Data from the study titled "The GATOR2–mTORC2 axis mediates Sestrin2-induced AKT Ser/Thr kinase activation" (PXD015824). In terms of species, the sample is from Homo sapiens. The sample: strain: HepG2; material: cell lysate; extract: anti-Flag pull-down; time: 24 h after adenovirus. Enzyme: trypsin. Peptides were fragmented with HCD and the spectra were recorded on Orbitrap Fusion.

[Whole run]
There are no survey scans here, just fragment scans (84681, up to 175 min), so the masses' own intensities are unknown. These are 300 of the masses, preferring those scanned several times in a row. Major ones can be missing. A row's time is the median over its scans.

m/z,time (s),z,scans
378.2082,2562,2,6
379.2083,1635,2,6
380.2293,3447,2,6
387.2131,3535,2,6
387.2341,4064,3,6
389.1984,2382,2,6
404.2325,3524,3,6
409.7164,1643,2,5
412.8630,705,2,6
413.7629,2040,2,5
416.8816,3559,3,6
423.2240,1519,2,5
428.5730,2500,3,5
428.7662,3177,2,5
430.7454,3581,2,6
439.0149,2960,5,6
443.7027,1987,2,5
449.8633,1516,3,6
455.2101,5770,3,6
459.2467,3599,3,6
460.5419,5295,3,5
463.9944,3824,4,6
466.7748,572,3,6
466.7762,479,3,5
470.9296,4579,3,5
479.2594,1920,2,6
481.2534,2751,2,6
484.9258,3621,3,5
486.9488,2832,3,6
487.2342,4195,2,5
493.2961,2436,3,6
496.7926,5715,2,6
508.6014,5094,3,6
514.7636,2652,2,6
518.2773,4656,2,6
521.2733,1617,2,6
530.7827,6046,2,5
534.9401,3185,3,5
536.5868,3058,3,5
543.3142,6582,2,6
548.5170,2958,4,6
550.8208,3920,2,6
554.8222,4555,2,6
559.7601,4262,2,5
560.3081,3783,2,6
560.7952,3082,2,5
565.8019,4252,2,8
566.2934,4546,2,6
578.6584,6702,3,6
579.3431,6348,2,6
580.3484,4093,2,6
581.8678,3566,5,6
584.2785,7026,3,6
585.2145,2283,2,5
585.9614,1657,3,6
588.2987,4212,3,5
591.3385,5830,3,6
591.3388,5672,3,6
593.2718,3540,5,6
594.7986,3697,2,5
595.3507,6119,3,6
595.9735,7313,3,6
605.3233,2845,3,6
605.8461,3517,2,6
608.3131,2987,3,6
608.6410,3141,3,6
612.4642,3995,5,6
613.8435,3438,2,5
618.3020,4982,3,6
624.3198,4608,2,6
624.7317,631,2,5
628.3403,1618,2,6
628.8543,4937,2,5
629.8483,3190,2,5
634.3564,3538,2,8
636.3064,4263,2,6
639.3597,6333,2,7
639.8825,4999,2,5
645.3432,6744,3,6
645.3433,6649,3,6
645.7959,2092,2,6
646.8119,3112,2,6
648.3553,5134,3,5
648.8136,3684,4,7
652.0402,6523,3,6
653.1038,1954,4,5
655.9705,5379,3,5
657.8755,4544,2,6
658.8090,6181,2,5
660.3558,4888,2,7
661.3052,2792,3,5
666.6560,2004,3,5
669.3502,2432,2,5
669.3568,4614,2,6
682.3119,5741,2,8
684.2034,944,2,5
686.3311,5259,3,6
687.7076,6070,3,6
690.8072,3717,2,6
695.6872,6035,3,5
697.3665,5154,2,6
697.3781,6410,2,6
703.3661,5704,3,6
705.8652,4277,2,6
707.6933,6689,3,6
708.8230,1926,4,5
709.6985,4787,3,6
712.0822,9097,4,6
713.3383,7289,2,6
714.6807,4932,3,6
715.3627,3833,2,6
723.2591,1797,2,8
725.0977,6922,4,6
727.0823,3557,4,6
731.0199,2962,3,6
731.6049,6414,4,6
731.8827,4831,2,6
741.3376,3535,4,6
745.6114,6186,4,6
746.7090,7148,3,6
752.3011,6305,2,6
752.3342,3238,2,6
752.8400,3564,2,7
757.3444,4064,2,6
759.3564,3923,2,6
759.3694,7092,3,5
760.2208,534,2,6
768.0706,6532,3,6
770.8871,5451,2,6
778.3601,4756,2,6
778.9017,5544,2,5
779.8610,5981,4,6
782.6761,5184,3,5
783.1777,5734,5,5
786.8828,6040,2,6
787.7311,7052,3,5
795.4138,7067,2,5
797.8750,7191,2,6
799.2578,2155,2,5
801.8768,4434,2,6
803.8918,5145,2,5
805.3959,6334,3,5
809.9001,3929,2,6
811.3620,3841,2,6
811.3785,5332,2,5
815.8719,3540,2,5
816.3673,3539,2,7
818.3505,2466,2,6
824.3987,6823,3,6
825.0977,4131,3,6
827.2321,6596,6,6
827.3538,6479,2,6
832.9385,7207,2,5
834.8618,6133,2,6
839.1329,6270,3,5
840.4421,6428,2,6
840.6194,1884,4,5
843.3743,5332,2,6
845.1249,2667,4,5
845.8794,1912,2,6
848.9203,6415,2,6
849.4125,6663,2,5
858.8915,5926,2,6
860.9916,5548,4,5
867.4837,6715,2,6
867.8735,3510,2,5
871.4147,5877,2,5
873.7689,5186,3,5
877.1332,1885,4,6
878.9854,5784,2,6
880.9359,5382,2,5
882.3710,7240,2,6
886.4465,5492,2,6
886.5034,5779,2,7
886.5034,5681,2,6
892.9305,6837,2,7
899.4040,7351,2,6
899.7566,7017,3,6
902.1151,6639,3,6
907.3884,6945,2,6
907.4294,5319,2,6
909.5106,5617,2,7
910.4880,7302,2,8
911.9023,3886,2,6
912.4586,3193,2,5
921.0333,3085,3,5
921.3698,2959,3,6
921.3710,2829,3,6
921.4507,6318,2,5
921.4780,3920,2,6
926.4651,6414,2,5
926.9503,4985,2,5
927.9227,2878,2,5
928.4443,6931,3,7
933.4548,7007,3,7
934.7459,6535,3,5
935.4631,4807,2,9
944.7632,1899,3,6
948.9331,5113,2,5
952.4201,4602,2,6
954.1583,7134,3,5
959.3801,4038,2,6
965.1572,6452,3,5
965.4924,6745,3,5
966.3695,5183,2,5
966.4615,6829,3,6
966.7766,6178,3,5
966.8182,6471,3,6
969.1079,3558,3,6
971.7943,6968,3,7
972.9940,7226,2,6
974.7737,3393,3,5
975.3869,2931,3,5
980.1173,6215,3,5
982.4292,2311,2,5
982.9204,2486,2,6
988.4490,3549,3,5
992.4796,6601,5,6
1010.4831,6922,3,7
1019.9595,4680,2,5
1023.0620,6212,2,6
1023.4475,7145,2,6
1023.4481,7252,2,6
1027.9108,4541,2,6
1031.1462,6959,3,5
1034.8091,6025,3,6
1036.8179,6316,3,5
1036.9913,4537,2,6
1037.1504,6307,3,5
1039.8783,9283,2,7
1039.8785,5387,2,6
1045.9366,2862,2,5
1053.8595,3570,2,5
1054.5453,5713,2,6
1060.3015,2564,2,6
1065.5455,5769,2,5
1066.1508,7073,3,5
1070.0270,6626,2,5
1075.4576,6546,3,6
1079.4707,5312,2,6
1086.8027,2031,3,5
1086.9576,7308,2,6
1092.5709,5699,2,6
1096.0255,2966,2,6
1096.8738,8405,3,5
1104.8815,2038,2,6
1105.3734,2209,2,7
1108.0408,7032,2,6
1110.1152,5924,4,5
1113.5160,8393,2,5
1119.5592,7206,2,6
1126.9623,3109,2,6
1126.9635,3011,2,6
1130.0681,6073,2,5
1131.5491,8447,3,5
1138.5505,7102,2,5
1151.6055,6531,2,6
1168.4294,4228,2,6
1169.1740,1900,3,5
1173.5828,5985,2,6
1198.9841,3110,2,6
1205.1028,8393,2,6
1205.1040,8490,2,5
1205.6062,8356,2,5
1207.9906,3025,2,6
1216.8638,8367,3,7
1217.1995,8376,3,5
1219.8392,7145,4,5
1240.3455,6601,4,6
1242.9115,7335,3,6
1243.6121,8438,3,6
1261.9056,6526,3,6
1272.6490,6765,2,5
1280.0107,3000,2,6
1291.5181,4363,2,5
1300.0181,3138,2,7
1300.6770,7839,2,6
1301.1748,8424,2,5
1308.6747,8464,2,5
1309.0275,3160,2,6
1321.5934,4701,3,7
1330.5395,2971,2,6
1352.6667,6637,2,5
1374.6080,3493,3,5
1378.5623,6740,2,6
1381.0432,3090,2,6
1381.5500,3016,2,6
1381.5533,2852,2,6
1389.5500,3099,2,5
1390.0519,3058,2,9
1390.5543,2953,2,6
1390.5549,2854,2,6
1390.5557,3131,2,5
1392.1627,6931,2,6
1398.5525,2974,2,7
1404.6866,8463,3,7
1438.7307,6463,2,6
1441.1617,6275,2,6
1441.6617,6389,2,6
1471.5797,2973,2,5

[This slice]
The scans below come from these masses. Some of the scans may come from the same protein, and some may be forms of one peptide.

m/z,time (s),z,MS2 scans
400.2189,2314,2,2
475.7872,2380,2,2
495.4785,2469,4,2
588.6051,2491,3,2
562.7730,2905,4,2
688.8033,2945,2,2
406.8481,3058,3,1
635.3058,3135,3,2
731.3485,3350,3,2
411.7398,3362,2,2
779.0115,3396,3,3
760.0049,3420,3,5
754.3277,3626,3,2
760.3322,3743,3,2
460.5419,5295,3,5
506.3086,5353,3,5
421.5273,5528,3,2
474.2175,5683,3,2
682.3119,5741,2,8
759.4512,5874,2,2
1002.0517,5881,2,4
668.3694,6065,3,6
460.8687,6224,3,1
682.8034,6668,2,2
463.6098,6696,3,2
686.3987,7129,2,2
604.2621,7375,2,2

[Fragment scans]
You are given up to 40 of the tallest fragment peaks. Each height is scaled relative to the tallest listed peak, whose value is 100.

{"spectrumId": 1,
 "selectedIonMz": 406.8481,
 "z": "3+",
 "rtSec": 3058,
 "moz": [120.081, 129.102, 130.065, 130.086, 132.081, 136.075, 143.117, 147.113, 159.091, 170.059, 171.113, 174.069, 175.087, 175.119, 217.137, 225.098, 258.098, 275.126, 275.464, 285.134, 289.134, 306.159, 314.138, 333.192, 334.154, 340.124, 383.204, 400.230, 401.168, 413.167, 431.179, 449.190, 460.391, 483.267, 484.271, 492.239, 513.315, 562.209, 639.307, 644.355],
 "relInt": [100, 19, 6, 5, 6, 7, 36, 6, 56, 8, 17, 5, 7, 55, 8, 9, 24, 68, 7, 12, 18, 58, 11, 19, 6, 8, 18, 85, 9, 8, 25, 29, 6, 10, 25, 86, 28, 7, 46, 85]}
Leading candidate: HHSSMFWMR, probability 99%
Protein: Protein arginine N-methyltransferase 5 (PRMT5, O14744)
Peak identities:
120.081  Imm-F
159.091  Imm-W
175.119  y1
225.098  b4++
275.126  b2
289.134  y2-NH3
306.159  y2
334.154  int(FW)
431.179  b4-H2O
449.190  b4
492.239  y3
639.307  y4

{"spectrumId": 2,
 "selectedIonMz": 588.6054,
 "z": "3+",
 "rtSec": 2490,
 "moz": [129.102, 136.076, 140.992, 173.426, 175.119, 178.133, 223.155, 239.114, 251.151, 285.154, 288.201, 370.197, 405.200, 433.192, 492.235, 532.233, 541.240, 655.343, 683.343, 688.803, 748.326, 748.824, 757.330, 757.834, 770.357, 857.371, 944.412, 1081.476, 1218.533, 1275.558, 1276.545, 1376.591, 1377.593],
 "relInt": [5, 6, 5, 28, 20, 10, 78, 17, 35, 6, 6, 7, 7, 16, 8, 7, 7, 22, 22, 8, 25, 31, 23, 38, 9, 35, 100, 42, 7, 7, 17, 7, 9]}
Leading candidate: HIHTGHHSSMFWMR, probability 99%
Protein: Protein arginine N-methyltransferase 5 (PRMT5, O14744)
Peak identities:
175.119  y1
223.155  a2
239.114  int(HT)
251.151  b2
370.197  b3-H2O
433.192  int(HTGH)
492.235  y3
532.233  y8-H2O++
541.240  y8++
655.343  a6
683.343  b6
688.803  y11++
748.326  y12-H2O++
748.824  y12-NH3++
757.330  y12++
757.834  y12++ 13C
770.357  y5
857.371  y6
944.412  y7
1081.476  y8
1218.533  y9
1275.558  y10
1376.591  y11
1377.593  y11 13C

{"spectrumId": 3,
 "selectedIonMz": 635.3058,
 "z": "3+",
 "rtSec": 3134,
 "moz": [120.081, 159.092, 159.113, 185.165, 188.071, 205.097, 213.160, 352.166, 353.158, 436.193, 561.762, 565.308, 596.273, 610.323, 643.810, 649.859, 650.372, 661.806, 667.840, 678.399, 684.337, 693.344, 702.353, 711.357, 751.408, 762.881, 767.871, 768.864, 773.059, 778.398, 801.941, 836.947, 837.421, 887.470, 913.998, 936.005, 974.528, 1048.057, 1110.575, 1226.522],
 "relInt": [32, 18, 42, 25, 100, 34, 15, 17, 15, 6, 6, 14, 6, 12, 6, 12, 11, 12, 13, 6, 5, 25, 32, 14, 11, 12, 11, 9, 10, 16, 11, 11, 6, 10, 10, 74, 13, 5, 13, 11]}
Leading candidate: VLTNHIHTGHHSSMFW, probability 99%
Protein: Protein arginine N-methyltransferase 5 (PRMT5, O14744)
Peak identities:
120.081  Imm-F
159.092  Imm-W
185.165  a2
205.097  y1
213.160  b2
352.166  y2
353.158  int(TNH)
565.308  b5
667.840  b12++
678.399  b6
702.353  b13-H2O++
711.357  b13++
767.871  b14-H2O++
1110.575  b10
1226.522  y10

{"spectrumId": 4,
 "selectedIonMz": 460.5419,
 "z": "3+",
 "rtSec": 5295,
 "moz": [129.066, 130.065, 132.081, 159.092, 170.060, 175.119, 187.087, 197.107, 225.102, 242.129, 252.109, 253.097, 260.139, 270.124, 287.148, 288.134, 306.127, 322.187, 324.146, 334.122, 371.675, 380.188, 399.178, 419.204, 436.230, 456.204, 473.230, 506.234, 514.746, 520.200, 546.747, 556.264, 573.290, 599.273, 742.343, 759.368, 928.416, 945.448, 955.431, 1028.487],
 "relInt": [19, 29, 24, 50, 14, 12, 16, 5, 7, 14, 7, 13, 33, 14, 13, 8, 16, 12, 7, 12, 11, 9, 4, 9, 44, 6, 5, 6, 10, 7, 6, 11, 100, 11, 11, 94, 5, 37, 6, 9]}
Leading candidate: TWM[Oxidation]WWHNFR, probability 98%
Protein: Protein arginine N-methyltransferase 5 (PRMT5, O14744)
Peak identities:
159.092  Imm-W
175.119  y1
252.109  int(HN)
260.139  a2
270.124  b2-H2O
287.148  y4++
288.134  b2
306.127  int(WM[Oxidation]-CO)
322.187  y2
324.146  int(WH)
334.122  int(WM[Oxidation])
371.675  y5-NH3++
380.188  y5++
399.178  int(HNF)
419.204  y3-NH3
436.230  y3
473.230  y6++
514.746  y7-CH4SO++
520.200  int(WM[Oxidation]W)
546.747  y7++
556.264  y4-NH3
573.290  y4
742.343  y5-NH3
759.368  y5
928.416  y6-NH3
945.448  y6
1028.487  y7-CH4SO

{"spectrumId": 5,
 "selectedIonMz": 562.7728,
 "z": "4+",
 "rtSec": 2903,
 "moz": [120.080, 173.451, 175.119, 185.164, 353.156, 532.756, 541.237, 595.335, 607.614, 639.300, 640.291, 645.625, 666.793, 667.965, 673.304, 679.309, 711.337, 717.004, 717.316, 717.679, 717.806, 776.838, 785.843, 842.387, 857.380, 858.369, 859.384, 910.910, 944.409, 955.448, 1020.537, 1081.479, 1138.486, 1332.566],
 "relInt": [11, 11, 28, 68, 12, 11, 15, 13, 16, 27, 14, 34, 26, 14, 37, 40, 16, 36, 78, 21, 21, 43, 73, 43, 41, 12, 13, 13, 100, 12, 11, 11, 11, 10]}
Against scan 2, this peptide measures about 484.27 Da heavier. Shared peaks include scan 2's y1, y6, y7, y8 and y8++.
Leading candidate: VLTNHIHTGH[Carbamidomethyl]HSSMFWMR, probability 65%; VLTNHIHTGHH[Carbamidomethyl]SSMFWMR, probability 5%
Positional isomers that this scan does not fully resolve.
Protein: Protein arginine N-methyltransferase 5 (PRMT5, O14744), if the peptide is right
Peak identities under the best match:
120.080  Imm-F
175.119  y1
185.164  a2
353.156  int(TNH)
541.237  y8++
607.614  y14+++
639.300  y4
645.625  y15+++
666.793  y10++
679.309  y16+++
717.004  y17+++
717.316  y11++
776.838  y12-H2O++
785.843  y12++
842.387  y13++
857.380  y6
910.910  y14++
944.409  y7
1081.479  y8
1332.566  y10

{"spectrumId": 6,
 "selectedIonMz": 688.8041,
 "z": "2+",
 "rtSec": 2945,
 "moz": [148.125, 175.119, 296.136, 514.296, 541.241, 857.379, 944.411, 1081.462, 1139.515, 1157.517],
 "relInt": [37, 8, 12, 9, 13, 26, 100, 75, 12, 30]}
Compared with scan 2, the neutral mass is about 387.20 Da lighter. The peaks in common include scan 2's y1, y6, y7, y8 and y8++. Moved by the same mass: scan 2's b6 to 296.136 (b3 here).
Leading candidate: TGHHSSMFWMR, probability 90%
Protein: Protein arginine N-methyltransferase 5 (PRMT5, O14744)
Peak identities:
175.119  y1
296.136  b3
541.241  y8++
857.379  y6
944.411  y7
1081.462  y8

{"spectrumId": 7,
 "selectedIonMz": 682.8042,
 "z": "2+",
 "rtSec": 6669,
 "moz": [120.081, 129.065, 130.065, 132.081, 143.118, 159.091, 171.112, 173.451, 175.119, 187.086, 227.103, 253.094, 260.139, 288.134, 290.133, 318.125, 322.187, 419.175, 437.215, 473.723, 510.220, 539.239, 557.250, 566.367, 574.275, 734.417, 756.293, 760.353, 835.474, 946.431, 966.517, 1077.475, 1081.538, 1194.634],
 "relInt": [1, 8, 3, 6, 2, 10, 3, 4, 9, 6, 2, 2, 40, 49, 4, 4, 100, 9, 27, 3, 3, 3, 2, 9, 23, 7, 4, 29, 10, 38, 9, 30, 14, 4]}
Relative to scan 4, the neutral mass is about 15.01 Da lighter. The peaks in common include scan 4's b2, y1 and y2. Shifted by that mass, divided by the ion's charge: that scan's y7++ to 539.239.
Leading candidate: TWMWWHN[Deamidated]FR, probability 99%
Protein: Protein arginine N-methyltransferase 5 (PRMT5, O14744)
Peak identities:
120.081  Imm-F
159.091  Imm-W
175.119  y1
253.094  int(HN[Deamidated])
260.139  a2
288.134  b2
290.133  int(WM-CO)
318.125  int(WM)
322.187  y2
419.175  b3
437.215  y3
473.723  y6++
539.239  y7++
557.250  y4-NH3
574.275  y4
760.353  y5
946.431  y6
1077.475  y7

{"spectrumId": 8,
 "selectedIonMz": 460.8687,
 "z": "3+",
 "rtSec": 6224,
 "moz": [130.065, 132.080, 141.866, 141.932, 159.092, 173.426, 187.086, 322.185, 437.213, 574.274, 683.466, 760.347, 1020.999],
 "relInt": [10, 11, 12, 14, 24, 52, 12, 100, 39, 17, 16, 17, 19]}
Relative to scan 4, this peptide measures about 0.98 Da heavier. Recurring here: scan 4's y2. Moved by the same mass: scan 4's y3 to 437.213, y4 to 574.274, y5 to 760.347.
Leading candidate: TWM[Oxidation]WWHN[Deamidated]FR, probability 70%; TW[Oxidation]MWWHN[Deamidated]FR, probability 15%; TWMW[Oxidation]WHN[Deamidated]FR, probability 15%
Positional isomers that this scan does not fully resolve.
Protein: Protein arginine N-methyltransferase 5 (PRMT5, O14744)
Peak identities under the best match:
159.092  Imm-W
322.185  y2
437.213  y3
574.274  y4
760.347  y5

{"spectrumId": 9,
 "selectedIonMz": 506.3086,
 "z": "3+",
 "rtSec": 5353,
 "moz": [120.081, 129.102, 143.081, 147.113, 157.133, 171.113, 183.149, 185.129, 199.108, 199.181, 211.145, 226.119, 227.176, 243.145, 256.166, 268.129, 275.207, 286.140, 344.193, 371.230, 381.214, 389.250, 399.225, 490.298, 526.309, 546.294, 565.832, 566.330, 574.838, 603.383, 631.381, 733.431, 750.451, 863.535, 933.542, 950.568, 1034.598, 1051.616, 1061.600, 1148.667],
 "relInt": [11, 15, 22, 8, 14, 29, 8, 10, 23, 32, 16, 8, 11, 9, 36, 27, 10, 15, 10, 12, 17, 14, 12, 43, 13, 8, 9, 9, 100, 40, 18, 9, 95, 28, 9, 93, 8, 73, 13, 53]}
Leading candidate: AAILPTSIFLTNKK, probability 99%
Protein: Protein arginine N-methyltransferase 5 (PRMT5, O14744)
Peak identities:
120.081  Imm-F
129.102  y1-H2O
143.081  b2
147.113  y1
157.133  int(AI-CO)
171.113  int(PT-CO)
183.149  int(LP-CO)
185.129  int(AI)
199.108  int(PT)
199.181  int(IL-CO)
211.145  int(LP)
227.176  int(IL)
243.145  int(NK)
256.166  b3
268.129  int(PTS-H2O)
275.207  y2
286.140  int(PTS)
344.193  int(TNK)
389.250  y3
399.225  int(LPTS)
490.298  y4
526.309  y9++
546.294  int(PTSIF)
565.832  y10-H2O++
566.330  y10-NH3++
574.838  y10++
603.383  y5
631.381  y11++
733.431  y6-NH3
750.451  y6
863.535  y7
933.542  y8-NH3
950.568  y8
1034.598  y9-NH3
1051.616  y9
1148.667  y10

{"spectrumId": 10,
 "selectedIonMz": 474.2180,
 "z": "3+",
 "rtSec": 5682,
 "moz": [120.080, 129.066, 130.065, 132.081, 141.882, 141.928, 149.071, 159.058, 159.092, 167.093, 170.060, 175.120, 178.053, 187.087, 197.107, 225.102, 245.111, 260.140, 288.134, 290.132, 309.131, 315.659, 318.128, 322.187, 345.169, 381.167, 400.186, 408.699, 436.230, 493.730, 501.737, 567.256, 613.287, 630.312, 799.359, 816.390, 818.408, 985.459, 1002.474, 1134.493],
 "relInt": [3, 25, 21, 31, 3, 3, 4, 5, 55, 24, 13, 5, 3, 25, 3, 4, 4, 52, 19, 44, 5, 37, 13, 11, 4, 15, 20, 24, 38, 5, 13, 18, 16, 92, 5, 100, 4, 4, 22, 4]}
Relative to scan 4, this peptide measures about 41.03 Da heavier. Shared peaks include that scan's b2, y1, y2 and y3. Shifted by that mass, divided by the ion's charge: scan 4's y7++ to 567.256.
Leading candidate: TWMWWH[Carbamidomethyl]NFR, probability 90%
Protein: Protein arginine N-methyltransferase 5 (PRMT5, O14744)
Peak identities:
120.080  Imm-F
159.092  Imm-W
175.120  y1
260.140  a2
288.134  b2
290.132  int(WM-CO)
309.131  int(H[Carbamidomethyl]N)
315.659  y4++
318.128  int(WM)
322.187  y2
381.167  int(WH[Carbamidomethyl])
400.186  y5-NH3++
408.699  y5++
436.230  y3
501.737  y6++
567.256  y7++
613.287  y4-NH3
630.312  y4
799.359  y5-NH3
816.390  y5
1002.474  y6

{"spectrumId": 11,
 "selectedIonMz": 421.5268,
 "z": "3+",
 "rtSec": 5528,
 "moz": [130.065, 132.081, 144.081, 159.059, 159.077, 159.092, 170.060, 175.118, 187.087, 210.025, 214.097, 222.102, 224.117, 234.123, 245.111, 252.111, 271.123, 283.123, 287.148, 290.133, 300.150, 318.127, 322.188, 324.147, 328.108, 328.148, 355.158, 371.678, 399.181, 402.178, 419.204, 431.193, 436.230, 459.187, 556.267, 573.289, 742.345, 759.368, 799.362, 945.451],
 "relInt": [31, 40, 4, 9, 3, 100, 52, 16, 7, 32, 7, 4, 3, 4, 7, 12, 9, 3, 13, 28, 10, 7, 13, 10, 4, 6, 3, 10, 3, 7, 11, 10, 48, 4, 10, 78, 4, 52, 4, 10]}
Relative to scan 10, this peptide measures about 158.07 Da lighter. The peaks in common include that scan's y1, y2 and y3.
Leading candidate: WMWWHNFR, probability 99%
Protein: Protein arginine N-methyltransferase 5 (PRMT5, O14744)
Peak identities:
159.092  Imm-W
175.118  y1
252.111  int(HN)
287.148  y4++
290.133  a2
318.127  b2
322.188  y2
324.147  int(WH)
371.678  y5-NH3++
399.181  int(HNF)
419.204  y3-NH3
436.230  y3
556.267  y4-NH3
573.289  y4
742.345  y5-NH3
759.368  y5
945.451  y6

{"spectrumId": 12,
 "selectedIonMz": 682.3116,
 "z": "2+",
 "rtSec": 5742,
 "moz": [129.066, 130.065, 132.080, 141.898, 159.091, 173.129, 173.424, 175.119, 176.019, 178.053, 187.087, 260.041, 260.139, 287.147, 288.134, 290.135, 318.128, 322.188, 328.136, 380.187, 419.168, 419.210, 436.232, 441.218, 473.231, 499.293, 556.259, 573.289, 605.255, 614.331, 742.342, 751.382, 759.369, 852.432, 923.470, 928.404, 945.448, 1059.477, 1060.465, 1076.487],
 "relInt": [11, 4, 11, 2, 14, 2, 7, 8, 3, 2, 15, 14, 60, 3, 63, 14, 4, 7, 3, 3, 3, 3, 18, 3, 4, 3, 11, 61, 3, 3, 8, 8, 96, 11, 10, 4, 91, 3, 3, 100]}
Relative to scan 10, this peptide measures about 57.02 Da lighter. Shared peaks include that scan's b2, y1, y2 and y3. Moved by the same mass, divided by the ion's charge: that scan's y4 to 573.289, y4++ to 287.147, y5 to 759.369, y5++ to 380.187, y6 to 945.448.
Leading candidate: TWMWWHNFR, probability 99%
Protein: Protein arginine N-methyltransferase 5 (PRMT5, O14744)
Peak identities:
159.091  Imm-W
175.119  y1
260.139  a2
287.147  y4++
288.134  b2
290.135  int(WM-CO)
318.128  int(WM)
322.188  y2
380.187  y5++
419.168  b3
419.210  y3-NH3
436.232  y3
473.231  y6++
556.259  y4-NH3
573.289  y4
605.255  b4
742.342  y5-NH3
759.369  y5
928.404  b6
945.448  y6
1059.477  y7-NH3
1076.487  y7

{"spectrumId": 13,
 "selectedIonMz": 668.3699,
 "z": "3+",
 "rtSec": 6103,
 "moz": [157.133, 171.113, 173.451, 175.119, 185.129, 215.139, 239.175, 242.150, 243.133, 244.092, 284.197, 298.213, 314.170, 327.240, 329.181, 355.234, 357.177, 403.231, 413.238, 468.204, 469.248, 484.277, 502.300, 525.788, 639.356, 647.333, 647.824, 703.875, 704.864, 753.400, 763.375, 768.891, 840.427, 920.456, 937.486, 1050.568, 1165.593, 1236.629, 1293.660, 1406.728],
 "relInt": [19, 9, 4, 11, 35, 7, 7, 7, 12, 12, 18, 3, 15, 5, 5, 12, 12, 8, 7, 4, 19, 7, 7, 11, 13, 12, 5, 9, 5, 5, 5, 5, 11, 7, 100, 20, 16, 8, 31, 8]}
Leading candidate: IAVALEIGADLPSNHVIDR, probability 99%
Protein: Protein arginine N-methyltransferase 5 (PRMT5, O14744)
Peak identities:
157.133  a2
171.113  int(AV)
175.119  y1
185.129  b2
215.139  int(LE-CO)
242.150  int(AVA)
243.133  int(LE)
244.092  int(GAD)
284.197  b3
314.170  int(ALE)
327.240  a4
355.234  b4
357.177  int(IGAD)
403.231  y3
413.238  int(VALE)
469.248  y8++
502.300  y4
525.788  y9++
639.356  y5
647.333  y12++
703.875  y13++
753.400  y6
840.427  y7
920.456  y8-NH3
937.486  y8
1050.568  y9
1165.593  y10
1236.629  y11
1293.660  y12
1406.728  y13

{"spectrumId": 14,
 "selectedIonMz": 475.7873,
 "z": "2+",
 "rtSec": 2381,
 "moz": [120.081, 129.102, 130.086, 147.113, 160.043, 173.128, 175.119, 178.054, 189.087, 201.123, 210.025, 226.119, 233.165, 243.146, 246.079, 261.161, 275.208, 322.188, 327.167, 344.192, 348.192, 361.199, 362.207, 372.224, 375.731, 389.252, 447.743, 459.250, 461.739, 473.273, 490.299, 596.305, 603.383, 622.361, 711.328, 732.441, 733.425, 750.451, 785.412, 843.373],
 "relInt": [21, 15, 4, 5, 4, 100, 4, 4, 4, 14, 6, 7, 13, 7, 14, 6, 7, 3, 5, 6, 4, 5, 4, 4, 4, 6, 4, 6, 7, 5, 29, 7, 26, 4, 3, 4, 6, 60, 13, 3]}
Relative to scan 9, this peptide measures about 566.34 Da lighter. The peaks in common include that scan's y1, y2, y3, y4, y5 and y6.
Leading candidate: SIFLTNKK, probability 99%
Protein: Protein arginine N-methyltransferase 5 (PRMT5, O14744)
Peak identities:
120.081  Imm-F
129.102  y1-H2O
130.086  y1-NH3
147.113  y1
173.128  a2
201.123  b2
233.165  int(IF-CO)
243.146  int(NK)
261.161  int(IF)
275.208  y2
344.192  int(TNK)
348.192  b3
362.207  int(FLT)
372.224  y3-NH3
375.731  y6++
389.252  y3
473.273  y4-NH3
490.299  y4
603.383  y5
732.441  y6-H2O
733.425  y6-NH3
750.451  y6

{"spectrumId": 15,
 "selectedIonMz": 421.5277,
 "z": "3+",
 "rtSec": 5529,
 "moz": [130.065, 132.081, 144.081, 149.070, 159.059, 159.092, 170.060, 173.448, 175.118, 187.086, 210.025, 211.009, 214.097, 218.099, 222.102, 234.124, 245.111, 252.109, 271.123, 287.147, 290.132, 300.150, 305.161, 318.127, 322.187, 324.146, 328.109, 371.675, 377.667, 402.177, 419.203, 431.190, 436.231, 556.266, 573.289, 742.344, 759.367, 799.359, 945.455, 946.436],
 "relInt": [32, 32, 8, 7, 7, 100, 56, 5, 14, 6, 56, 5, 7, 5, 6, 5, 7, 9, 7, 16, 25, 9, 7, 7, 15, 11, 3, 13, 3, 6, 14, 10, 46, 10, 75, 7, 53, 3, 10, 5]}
The same precursor as scan 11 and at about the same time. Shared peaks include that scan's b2, y1, y2, y3, y4, y4++, y5 and y6.
Leading candidate: WMWWHNFR, probability 99%
Protein: Protein arginine N-methyltransferase 5 (PRMT5, O14744)
Peak identities:
159.092  Imm-W
175.118  y1
252.109  int(HN)
287.147  y4++
290.132  a2
305.161  y2-NH3
318.127  b2
322.187  y2
324.146  int(WH)
371.675  y5-NH3++
419.203  y3-NH3
436.231  y3
556.266  y4-NH3
573.289  y4
742.344  y5-NH3
759.367  y5
945.455  y6

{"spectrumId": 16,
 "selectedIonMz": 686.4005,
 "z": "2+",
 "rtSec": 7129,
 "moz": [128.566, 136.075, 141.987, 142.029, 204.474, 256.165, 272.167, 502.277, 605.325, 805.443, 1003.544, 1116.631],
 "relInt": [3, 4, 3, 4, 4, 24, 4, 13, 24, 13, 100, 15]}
Leading candidate: AAILPTSIFLTN[Ammonia-loss]K, probability 35%
Protein: Protein arginine N-methyltransferase 5 (PRMT5, O14744), if the peptide is right
Peak identities:
256.165  b3
502.277  y9++
605.325  y5
805.443  y7
1003.544  y9
1116.631  y10

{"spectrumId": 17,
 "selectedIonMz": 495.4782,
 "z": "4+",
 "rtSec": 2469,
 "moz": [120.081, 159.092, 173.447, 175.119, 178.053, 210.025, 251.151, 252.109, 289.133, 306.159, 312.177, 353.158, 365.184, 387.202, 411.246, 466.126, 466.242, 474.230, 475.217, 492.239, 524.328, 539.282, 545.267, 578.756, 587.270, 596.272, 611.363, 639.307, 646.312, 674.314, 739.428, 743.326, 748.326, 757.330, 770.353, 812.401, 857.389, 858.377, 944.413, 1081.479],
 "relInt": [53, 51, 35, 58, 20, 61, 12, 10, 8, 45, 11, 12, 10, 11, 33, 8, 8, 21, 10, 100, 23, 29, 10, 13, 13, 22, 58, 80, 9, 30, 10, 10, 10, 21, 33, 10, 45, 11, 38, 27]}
Compared with scan 2, the neutral mass is about 215.09 Da heavier. The peaks in common include scan 2's y1, y3, y5, y6, y7, y8 and y12++. Moved by the same mass: that scan's b2 to 466.242 (b4 here).
Leading candidate: TNHIHTGHHSSMFWMR, probability 99%
Protein: Protein arginine N-methyltransferase 5 (PRMT5, O14744)
Peak identities:
120.081  Imm-F
159.092  Imm-W
175.119  y1
251.151  int(HI)
252.109  int(NH)
289.133  y2-NH3
306.159  y2
353.158  b3
466.242  b4
474.230  y3-H2O
475.217  y3-NH3
492.239  y3
596.272  b11-H2O++
639.307  y4
748.326  y12-H2O++
757.330  y12++
770.353  y5
857.389  y6
944.413  y7
1081.479  y8

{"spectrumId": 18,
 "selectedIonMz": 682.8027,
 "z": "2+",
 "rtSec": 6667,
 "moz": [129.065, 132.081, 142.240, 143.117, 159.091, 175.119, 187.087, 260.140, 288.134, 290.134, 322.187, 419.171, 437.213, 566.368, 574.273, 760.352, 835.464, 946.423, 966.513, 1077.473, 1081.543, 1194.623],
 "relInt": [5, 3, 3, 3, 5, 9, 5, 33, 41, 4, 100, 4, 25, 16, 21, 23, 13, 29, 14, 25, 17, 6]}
Same precursor as scan 7 and at about the same time. Shared peaks include that scan's b3, y1, y2, y3, y4, y5, y6 and y7.
Leading candidate: TWMWWHN[Deamidated]FR, probability 99%
Protein: Protein arginine N-methyltransferase 5 (PRMT5, O14744)
Peak identities:
159.091  Imm-W
175.119  y1
260.140  a2
288.134  b2
322.187  y2
419.171  b3
437.213  y3
574.273  y4
760.352  y5
946.423  y6
1077.473  y7

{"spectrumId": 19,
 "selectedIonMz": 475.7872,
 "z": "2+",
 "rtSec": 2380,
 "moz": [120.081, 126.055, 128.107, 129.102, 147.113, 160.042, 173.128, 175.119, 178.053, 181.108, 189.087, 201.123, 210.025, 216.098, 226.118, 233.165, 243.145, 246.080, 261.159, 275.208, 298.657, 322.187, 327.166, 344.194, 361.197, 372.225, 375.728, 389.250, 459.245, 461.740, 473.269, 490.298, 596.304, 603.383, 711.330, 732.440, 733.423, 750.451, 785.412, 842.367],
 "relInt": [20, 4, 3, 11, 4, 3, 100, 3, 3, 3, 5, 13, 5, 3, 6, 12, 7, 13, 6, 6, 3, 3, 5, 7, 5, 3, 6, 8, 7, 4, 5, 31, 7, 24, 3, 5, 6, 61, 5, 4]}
The same precursor as scan 14 and at about the same time. Shared peaks include that scan's b2, y1, y2, y3, y4, y5, y6 and y6++.
Leading candidate: SIFLTNKK, probability 99%
Protein: Protein arginine N-methyltransferase 5 (PRMT5, O14744)
Peak identities:
120.081  Imm-F
129.102  y1-H2O
147.113  y1
173.128  a2
201.123  b2
216.098  int(TN)
233.165  int(IF-CO)
243.145  int(NK)
261.159  int(IF)
275.208  y2
344.194  int(TNK)
372.225  y3-NH3
375.728  y6++
389.250  y3
473.269  y4-NH3
490.298  y4
603.383  y5
732.440  y6-H2O
733.423  y6-NH3
750.451  y6

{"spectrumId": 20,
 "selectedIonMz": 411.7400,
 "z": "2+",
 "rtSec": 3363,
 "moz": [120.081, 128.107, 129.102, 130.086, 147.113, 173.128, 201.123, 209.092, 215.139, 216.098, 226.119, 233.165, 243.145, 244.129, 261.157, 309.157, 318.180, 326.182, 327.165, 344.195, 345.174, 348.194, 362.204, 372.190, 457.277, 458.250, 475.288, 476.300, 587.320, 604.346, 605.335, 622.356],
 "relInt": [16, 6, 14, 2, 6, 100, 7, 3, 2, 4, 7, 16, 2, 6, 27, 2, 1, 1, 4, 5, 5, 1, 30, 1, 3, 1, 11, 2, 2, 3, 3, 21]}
Compared with scan 19, this peptide measures about 128.09 Da lighter. Recurring here: that scan's b2 and y1. Moved by the same mass: scan 19's y3 to 261.157 (y2 here), y4 to 362.204 (y3 here), y5 to 475.288 (y4 here), y6 to 622.356 (y5 here).
Leading candidate: SIFLTNK, probability 99%
Protein: Protein arginine N-methyltransferase 5 (PRMT5, O14744)
Peak identities:
120.081  Imm-F
129.102  y1-H2O
130.086  y1-NH3
147.113  y1
173.128  a2
201.123  b2
215.139  int(LT)
216.098  int(TN)
243.145  y2-H2O
244.129  y2-NH3
261.157  y2
344.195  y3-H2O
345.174  y3-NH3
348.194  b3
362.204  y3
457.277  y4-H2O
475.288  y4
604.346  y5-H2O
605.335  y5-NH3
622.356  y5

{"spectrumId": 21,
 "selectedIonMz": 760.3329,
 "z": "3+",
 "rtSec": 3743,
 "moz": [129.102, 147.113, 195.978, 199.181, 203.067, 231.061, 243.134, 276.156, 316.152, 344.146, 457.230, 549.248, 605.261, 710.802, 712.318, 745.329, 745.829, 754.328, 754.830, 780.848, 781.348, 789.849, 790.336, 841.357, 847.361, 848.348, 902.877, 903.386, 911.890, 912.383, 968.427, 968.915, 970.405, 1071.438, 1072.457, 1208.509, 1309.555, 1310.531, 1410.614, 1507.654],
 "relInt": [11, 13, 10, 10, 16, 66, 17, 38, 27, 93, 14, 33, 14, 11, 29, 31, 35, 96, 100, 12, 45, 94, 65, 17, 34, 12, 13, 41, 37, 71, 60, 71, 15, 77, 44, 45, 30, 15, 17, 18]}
Leading candidate: DDIIEN[Deamidated]APTTHTEEYSGEEK, probability 98%
Protein: Protein arginine N-methyltransferase 5 (PRMT5, O14744)
Peak identities:
129.102  y1-H2O
147.113  y1
203.067  a2
231.061  b2
243.134  int(IE)
276.156  y2
316.152  a3
344.146  b3
457.230  b4
549.248  y5
712.318  y6
745.329  y13-H2O++
745.829  y13-NH3++
754.328  y13++
754.830  y13++ 13C
780.848  y14-H2O++
789.849  y14++
841.357  y7
847.361  y15++
902.877  y16-H2O++
911.890  y16++
912.383  y16++ 13C
968.427  y17++
970.405  y8
1071.438  y9
1208.509  y10
1309.555  y11
1410.614  y12
1507.654  y13

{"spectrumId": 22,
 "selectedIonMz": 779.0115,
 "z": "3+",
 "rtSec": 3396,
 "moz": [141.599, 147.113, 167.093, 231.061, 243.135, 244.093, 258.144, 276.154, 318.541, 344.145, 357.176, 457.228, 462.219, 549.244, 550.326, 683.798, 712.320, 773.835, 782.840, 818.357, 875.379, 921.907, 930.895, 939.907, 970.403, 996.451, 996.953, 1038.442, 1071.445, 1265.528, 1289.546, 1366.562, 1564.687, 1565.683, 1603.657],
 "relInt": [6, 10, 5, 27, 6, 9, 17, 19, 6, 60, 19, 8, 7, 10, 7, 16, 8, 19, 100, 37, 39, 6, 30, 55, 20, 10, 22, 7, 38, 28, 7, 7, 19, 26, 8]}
Relative to scan 21, this peptide measures about 56.04 Da heavier. Shared peaks include scan 21's b3, b4, y1, y2, y5, y6, y8 and y9. Shifted by that mass, divided by the ion's charge: that scan's y15++ to 875.379, y16++ to 939.907, y17++ to 996.451.
Leading candidate: DDIIENAPTTH[Carbamidomethyl]TEEYSGEEK, probability 90%
Protein: Protein arginine N-methyltransferase 5 (PRMT5, O14744)
Peak identities:
147.113  y1
231.061  b2
243.135  int(IE)
244.093  int(EN)
258.144  y2-H2O
276.154  y2
344.145  b3
357.176  int(IEN)
457.228  b4
462.219  y4
549.244  y5
683.798  y11++
712.320  y6
773.835  y13-H2O++
782.840  y13++
818.357  y14++
875.379  y15++
930.895  y16-H2O++
939.907  y16++
970.403  y8
996.451  y17++
996.953  y17++ 13C
1071.445  y9
1265.528  y10
1366.562  y11
1564.687  y13
1565.683  y13 13C

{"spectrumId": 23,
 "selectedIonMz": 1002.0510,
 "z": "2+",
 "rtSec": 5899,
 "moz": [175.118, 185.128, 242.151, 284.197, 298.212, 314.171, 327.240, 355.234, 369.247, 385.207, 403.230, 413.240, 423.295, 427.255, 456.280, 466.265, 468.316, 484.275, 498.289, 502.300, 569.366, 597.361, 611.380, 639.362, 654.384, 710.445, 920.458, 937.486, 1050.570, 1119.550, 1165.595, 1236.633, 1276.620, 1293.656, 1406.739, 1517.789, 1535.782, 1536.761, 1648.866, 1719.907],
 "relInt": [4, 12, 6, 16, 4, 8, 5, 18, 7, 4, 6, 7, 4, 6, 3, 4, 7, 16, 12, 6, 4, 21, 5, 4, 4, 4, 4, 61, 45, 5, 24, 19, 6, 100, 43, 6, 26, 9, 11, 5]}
The same neutral mass as scan 13, at another charge, but 3 min earlier. Shared peaks include scan 13's y4, y5, y8, y9, y10, y11, y12 and y13.
Leading candidate: IAVALEIGADLPSNHVIDR, probability 99%
Protein: Protein arginine N-methyltransferase 5 (PRMT5, O14744)
Peak identities:
175.118  y1
185.128  b2
242.151  int(AVA)
284.197  b3
314.171  int(ALE)
327.240  a4
355.234  b4
403.230  y3
413.240  int(VALE)
427.255  int(ALEI)
468.316  b5
502.300  y4
569.366  a6
597.361  b6
639.362  y5
710.445  b7
920.458  y8-NH3
937.486  y8
1050.570  y9
1165.595  y10
1236.633  y11
1276.620  y12-NH3
1293.656  y12
1406.739  y13
1535.782  y14
1648.866  y15
1719.907  y16

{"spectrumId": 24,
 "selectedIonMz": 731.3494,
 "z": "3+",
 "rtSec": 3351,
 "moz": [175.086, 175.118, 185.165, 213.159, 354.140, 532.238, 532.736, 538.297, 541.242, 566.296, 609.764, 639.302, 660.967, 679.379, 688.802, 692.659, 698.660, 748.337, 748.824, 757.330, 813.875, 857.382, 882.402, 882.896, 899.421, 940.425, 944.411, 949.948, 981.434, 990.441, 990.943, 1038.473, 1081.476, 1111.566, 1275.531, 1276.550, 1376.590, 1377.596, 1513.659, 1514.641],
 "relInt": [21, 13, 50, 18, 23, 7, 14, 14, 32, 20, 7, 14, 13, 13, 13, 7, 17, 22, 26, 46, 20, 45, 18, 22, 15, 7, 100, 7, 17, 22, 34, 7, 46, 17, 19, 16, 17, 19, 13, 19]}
Compared with scan 17, this peptide measures about 213.14 Da heavier. The peaks in common include that scan's y1, y4, y6, y7, y8 and y12++. Shifted by that mass: scan 17's b3 to 566.296 (b5 here), b4 to 679.379 (b6 here).
Leading candidate: VLTN[Deamidated]HIHTGHHSSMFWMR, probability 95%
Protein: Protein arginine N-methyltransferase 5 (PRMT5, O14744)
Peak identities:
175.118  y1
185.165  a2
213.159  b2
354.140  int(TN[Deamidated]H)
532.238  y8-H2O++
538.297  a5
541.242  y8++
566.296  b5
609.764  y9++
639.302  y4
679.379  b6
688.802  y11++
748.337  y12-H2O++
748.824  y12-NH3++
757.330  y12++
813.875  y13++
857.382  y6
882.402  y14++
882.896  y14++ 13C
944.411  y7
981.434  y16-H2O++
990.441  y16++
990.943  y16++ 13C
1038.473  y17-NH3++
1081.476  y8
1111.566  b10
1275.531  y10
1376.590  y11
1377.596  y11 13C
1513.659  y12

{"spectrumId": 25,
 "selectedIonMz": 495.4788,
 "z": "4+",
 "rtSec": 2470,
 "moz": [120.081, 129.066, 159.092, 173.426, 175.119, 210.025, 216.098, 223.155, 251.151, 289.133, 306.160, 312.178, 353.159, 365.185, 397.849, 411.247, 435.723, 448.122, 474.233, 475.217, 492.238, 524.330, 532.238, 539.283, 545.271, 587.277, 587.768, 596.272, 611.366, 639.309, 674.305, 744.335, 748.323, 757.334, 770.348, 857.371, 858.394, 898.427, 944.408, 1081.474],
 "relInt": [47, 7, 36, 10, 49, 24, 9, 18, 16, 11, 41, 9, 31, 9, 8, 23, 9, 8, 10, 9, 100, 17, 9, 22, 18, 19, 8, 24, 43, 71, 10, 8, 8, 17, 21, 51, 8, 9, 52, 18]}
The same precursor as scan 17 and at about the same time. Recurring here: scan 17's y2, y3, y4, y5, y6, y7, y8 and y12++.
Leading candidate: TNHIHTGHHSSMFWMR, probability 99%
Protein: Protein arginine N-methyltransferase 5 (PRMT5, O14744)
Peak identities:
120.081  Imm-F
159.092  Imm-W
175.119  y1
216.098  b2
223.155  int(HI-CO)
251.151  int(HI)
289.133  y2-NH3
306.160  y2
353.159  b3
475.217  y3-NH3
492.238  y3
532.238  y8-H2O++
596.272  b11-H2O++
639.309  y4
744.335  b13++
748.323  y12-H2O++
757.334  y12++
770.348  y5
857.371  y6
898.427  b8
944.408  y7
1081.474  y8

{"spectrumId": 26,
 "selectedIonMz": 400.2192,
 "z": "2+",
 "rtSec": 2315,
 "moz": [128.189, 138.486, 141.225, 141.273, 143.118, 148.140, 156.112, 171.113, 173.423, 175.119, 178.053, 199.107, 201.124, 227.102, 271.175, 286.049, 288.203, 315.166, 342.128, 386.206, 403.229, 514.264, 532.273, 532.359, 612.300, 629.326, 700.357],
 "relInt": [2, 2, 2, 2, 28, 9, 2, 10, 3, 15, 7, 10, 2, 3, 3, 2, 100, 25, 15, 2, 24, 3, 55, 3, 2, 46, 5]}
Leading candidate: VAPEDLR, probability 99%
Protein: Protein arginine N-methyltransferase 5 (PRMT5, O14744)
Peak identities:
143.118  a2
171.113  b2
175.119  y1
199.107  int(PE-CO)
227.102  int(PE)
271.175  y2-NH3
288.203  y2
315.166  y5++
342.128  int(PED)
386.206  y3-NH3
403.229  y3
514.264  y4-H2O
532.273  y4
612.300  y5-NH3
629.326  y5
700.357  y6

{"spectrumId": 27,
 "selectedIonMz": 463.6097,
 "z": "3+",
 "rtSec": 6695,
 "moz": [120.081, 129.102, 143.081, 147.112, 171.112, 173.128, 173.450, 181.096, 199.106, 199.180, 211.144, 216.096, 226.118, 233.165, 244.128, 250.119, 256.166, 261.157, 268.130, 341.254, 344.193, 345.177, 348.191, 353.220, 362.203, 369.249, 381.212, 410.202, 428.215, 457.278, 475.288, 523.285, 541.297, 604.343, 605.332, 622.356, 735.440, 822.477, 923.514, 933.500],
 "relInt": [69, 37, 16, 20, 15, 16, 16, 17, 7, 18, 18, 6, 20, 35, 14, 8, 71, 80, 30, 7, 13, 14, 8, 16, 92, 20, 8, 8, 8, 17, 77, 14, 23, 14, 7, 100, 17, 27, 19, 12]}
Against scan 9, the neutral mass is about 128.10 Da lighter. The peaks in common include scan 9's b2, b3 and y1. Moved by the same mass: scan 9's y3 to 261.157 (y2 here), y4 to 362.203 (y3 here), y5 to 475.288 (y4 here), y6 to 622.356 (y5 here), y7 to 735.440 (y6 here).
Leading candidate: AAILPTSIFLTNK, probability 99%
Protein: Protein arginine N-methyltransferase 5 (PRMT5, O14744)
Peak identities:
120.081  Imm-F
129.102  y1-H2O
143.081  b2
147.112  y1
171.112  int(PT-CO)
181.096  int(PT-H2O)
199.106  int(PT)
211.144  int(LP)
216.096  int(TN)
244.128  y2-NH3
256.166  b3
261.157  y2
341.254  a4
344.193  y3-H2O
345.177  y3-NH3
348.191  int(SIF)
362.203  y3
369.249  b4
457.278  y4-H2O
475.288  y4
604.343  y5-H2O
605.332  y5-NH3
622.356  y5
735.440  y6
822.477  y7
923.514  y8

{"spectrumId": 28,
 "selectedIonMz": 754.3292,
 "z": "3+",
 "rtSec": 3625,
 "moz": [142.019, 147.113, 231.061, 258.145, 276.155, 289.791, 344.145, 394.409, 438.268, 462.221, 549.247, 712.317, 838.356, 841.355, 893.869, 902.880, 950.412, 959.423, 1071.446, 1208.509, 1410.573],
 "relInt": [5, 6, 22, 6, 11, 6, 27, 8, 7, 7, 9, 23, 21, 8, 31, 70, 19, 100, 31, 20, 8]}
Relative to scan 22, the neutral mass is about 74.05 Da lighter. Recurring here: that scan's b2, b3, y1, y2, y4, y5, y6 and y9. Shifted by that mass, divided by the ion's charge: that scan's y15++ to 838.356, y16++ to 902.880, y17++ to 959.423.
Leading candidate: DDIIEN[Ammonia-loss]APTTHTEEYSGEEK, probability 70%
Protein: Protein arginine N-methyltransferase 5 (PRMT5, O14744), if the peptide is right
Peak identities:
147.113  y1
231.061  b2
258.145  y2-H2O
276.155  y2
344.145  b3
462.221  y4
549.247  y5
712.317  y6
838.356  y15++
841.355  y7
893.869  y16-H2O++
902.880  y16++
950.412  y17-H2O++
959.423  y17++
1071.446  y9
1208.509  y10

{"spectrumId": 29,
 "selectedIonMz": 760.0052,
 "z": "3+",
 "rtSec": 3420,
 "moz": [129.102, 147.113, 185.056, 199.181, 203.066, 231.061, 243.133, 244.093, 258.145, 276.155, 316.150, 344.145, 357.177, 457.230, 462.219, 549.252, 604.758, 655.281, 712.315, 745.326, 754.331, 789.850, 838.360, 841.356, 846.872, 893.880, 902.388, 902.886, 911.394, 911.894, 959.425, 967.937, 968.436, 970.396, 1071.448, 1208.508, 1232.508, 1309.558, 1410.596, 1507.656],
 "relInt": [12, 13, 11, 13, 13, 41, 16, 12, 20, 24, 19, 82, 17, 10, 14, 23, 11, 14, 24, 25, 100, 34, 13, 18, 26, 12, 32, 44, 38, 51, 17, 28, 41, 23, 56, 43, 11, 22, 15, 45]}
Compared with scan 22, this peptide measures about 57.02 Da lighter. Recurring here: scan 22's b4, y1, y2, y4, y5, y6, y8 and y9. Shifted by that mass, divided by the ion's charge: scan 22's y10 to 1208.508, y11 to 1309.558, y11++ to 655.281, y13 to 1507.656, y13++ to 754.331.
Leading candidate: DDIIENAPTTHTEEYSGEEK, probability 99%
Protein: Protein arginine N-methyltransferase 5 (PRMT5, O14744)
Peak identities:
129.102  y1-H2O
147.113  y1
203.066  a2
231.061  b2
243.133  int(IE)
244.093  int(EN)
258.145  y2-H2O
276.155  y2
316.150  a3
344.145  b3
357.177  int(IEN)
457.230  b4
462.219  y4
549.252  y5
604.758  y10++
655.281  y11++
712.315  y6
745.326  y13-H2O++
754.331  y13++
789.850  y14++
838.360  y15-NH3++
841.356  y7
846.872  y15++
902.388  y16-H2O++
902.886  y16-NH3++
911.394  y16++
911.894  y16++ 13C
959.425  y17-NH3++
967.937  y17++
968.436  y17++ 13C
970.396  y8
1071.448  y9
1208.508  y10
1309.558  y11
1410.596  y12
1507.656  y13

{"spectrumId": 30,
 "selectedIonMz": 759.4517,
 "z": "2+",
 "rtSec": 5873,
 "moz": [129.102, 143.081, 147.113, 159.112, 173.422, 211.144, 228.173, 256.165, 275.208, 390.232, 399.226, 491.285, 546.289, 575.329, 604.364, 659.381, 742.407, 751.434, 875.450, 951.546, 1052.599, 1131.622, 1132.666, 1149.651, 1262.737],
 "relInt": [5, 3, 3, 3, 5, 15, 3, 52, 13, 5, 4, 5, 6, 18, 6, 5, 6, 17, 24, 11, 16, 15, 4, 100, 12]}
Against scan 9, this peptide measures about 0.98 Da heavier. Recurring here: scan 9's b2, b3, y1 and y2. Shifted by that mass: scan 9's y3 to 390.232, y4 to 491.285, y5 to 604.364, y6 to 751.434, y8 to 951.546.
Leading candidate: AAILPTSIFLTN[Deamidated]KK, probability 99%
Protein: Protein arginine N-methyltransferase 5 (PRMT5, O14744)
Peak identities:
129.102  y1-H2O
143.081  b2
147.113  y1
211.144  int(LP)
228.173  a3
256.165  b3
275.208  y2
390.232  y3
399.226  int(LPTS)
491.285  y4
546.289  int(PTSIF)
575.329  y10++
604.364  y5
751.434  y6
951.546  y8
1052.599  y9
1149.651  y10
1262.737  y11

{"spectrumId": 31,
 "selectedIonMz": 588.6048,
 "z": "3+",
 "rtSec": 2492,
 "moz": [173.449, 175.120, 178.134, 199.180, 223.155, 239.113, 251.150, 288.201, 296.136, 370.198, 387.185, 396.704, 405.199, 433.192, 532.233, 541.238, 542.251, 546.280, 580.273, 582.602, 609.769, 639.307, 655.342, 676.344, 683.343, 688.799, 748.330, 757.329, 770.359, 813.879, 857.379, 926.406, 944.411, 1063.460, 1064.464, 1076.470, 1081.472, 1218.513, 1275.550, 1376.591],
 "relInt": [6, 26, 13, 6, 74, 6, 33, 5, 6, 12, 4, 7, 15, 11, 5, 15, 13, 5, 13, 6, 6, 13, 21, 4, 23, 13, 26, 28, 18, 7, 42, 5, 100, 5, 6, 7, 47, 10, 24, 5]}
Same precursor as scan 2 and at about the same time. Recurring here: scan 2's y7, y8, y8++, y9, y10, y11, y11++ and y12++.
Leading candidate: HIHTGHHSSMFWMR, probability 99%
Protein: Protein arginine N-methyltransferase 5 (PRMT5, O14744)
Peak identities:
175.120  y1
223.155  a2
239.113  int(HT)
251.150  b2
296.136  int(HTG)
370.198  b3-H2O
433.192  int(HTGH)
532.233  y8-H2O++
541.238  y8++
546.280  b5
582.602  prec-H2O+++
609.769  y9++
639.307  y4
655.342  a6
683.343  b6
688.799  y11++
748.330  y12-H2O++
757.329  y12++
770.359  y5
813.879  y13++
857.379  y6
926.406  y7-H2O
944.411  y7
1063.460  y8-H2O
1064.464  y8-H2O 13C
1081.472  y8
1218.513  y9
1275.550  y10
1376.591  y11

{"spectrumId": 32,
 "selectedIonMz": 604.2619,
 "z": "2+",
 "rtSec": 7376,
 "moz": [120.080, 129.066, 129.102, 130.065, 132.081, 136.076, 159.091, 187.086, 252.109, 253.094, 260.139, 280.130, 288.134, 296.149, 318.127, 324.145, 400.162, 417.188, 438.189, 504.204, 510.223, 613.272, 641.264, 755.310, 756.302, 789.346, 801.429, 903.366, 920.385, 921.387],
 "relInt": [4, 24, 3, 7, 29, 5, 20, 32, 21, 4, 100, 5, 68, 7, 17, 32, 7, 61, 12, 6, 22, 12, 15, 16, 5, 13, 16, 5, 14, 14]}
Compared with scan 12, this peptide measures about 156.10 Da lighter. Shared peaks include that scan's b2. Shifted by that mass: scan 12's y3 to 280.130 (y2 here), y4 to 417.188 (y3 here), y6 to 789.346 (y5 here), y7 to 920.385 (y6 here).
Leading candidate: TWMWWHNF, probability 98%
Protein: Protein arginine N-methyltransferase 5 (PRMT5, O14744)
Peak identities:
120.080  Imm-F
159.091  Imm-W
252.109  int(HN)
260.139  a2
280.130  y2
288.134  b2
296.149  int(WH-CO)
318.127  int(WM)
324.145  int(WH)
400.162  y3-NH3
417.188  y3
438.189  int(WHN)
504.204  int(WMW)
510.223  int(WWH)
641.264  int(MWWH)
789.346  y5
903.366  y6-NH3
920.385  y6
921.387  y6 13C

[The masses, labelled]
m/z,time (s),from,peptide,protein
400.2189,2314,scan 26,VAPEDLR,PRMT5
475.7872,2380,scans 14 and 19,SIFLTNKK,PRMT5
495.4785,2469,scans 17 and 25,TNHIHTGHHSSMFWMR,PRMT5
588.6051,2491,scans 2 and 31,HIHTGHHSSMFWMR,PRMT5
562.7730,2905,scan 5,VLTNHIHTGH[Carbamidomethyl]HSSMFWMR (uncertain),"PRMT5, if the peptide is right"
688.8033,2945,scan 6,TGHHSSMFWMR,PRMT5
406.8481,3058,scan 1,HHSSMFWMR,PRMT5
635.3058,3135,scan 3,VLTNHIHTGHHSSMFW,PRMT5
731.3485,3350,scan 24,VLTN[Deamidated]HIHTGHHSSMFWMR,PRMT5
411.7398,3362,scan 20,SIFLTNK,PRMT5
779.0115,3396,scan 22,DDIIENAPTTH[Carbamidomethyl]TEEYSGEEK,PRMT5
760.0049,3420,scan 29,DDIIENAPTTHTEEYSGEEK,PRMT5
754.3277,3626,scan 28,DDIIEN[Ammonia-loss]APTTHTEEYSGEEK (uncertain),"PRMT5, if the peptide is right"
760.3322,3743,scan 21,DDIIEN[Deamidated]APTTHTEEYSGEEK,PRMT5
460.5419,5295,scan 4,TWM[Oxidation]WWHNFR,PRMT5
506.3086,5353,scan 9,AAILPTSIFLTNKK,PRMT5
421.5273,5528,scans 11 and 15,WMWWHNFR,PRMT5
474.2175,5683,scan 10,TWMWWH[Carbamidomethyl]NFR,PRMT5
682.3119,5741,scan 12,TWMWWHNFR,PRMT5
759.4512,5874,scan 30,AAILPTSIFLTN[Deamidated]KK,PRMT5
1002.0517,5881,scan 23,IAVALEIGADLPSNHVIDR,PRMT5
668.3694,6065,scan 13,IAVALEIGADLPSNHVIDR,PRMT5
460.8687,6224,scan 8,TWM[Oxidation]WWHN[Deamidated]FR (site uncertain),PRMT5
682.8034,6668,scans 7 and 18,TWMWWHN[Deamidated]FR,PRMT5
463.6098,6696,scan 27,AAILPTSIFLTNK,PRMT5
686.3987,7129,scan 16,AAILPTSIFLTN[Ammonia-loss]K (only a guess),"PRMT5, if the peptide is right"
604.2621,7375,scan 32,TWMWWHNF,PRMT5

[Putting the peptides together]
- Scans 1, 2, 3, 4, 6, 7, 8, 9, 10, 11, 12, 13, 14, 15, 17, 18, 19, 20, 21, 22, 23, 24, 25, 26, 27, 29, 30, 31 and 32: 16 peptides of Protein arginine N-methyltransferase 5 (PRMT5, O14744). These scans cover residues 137-154, 158-193, 202-220 and 228-241 of its 637 residues. Scans 5, 16 and 28 may belong here too.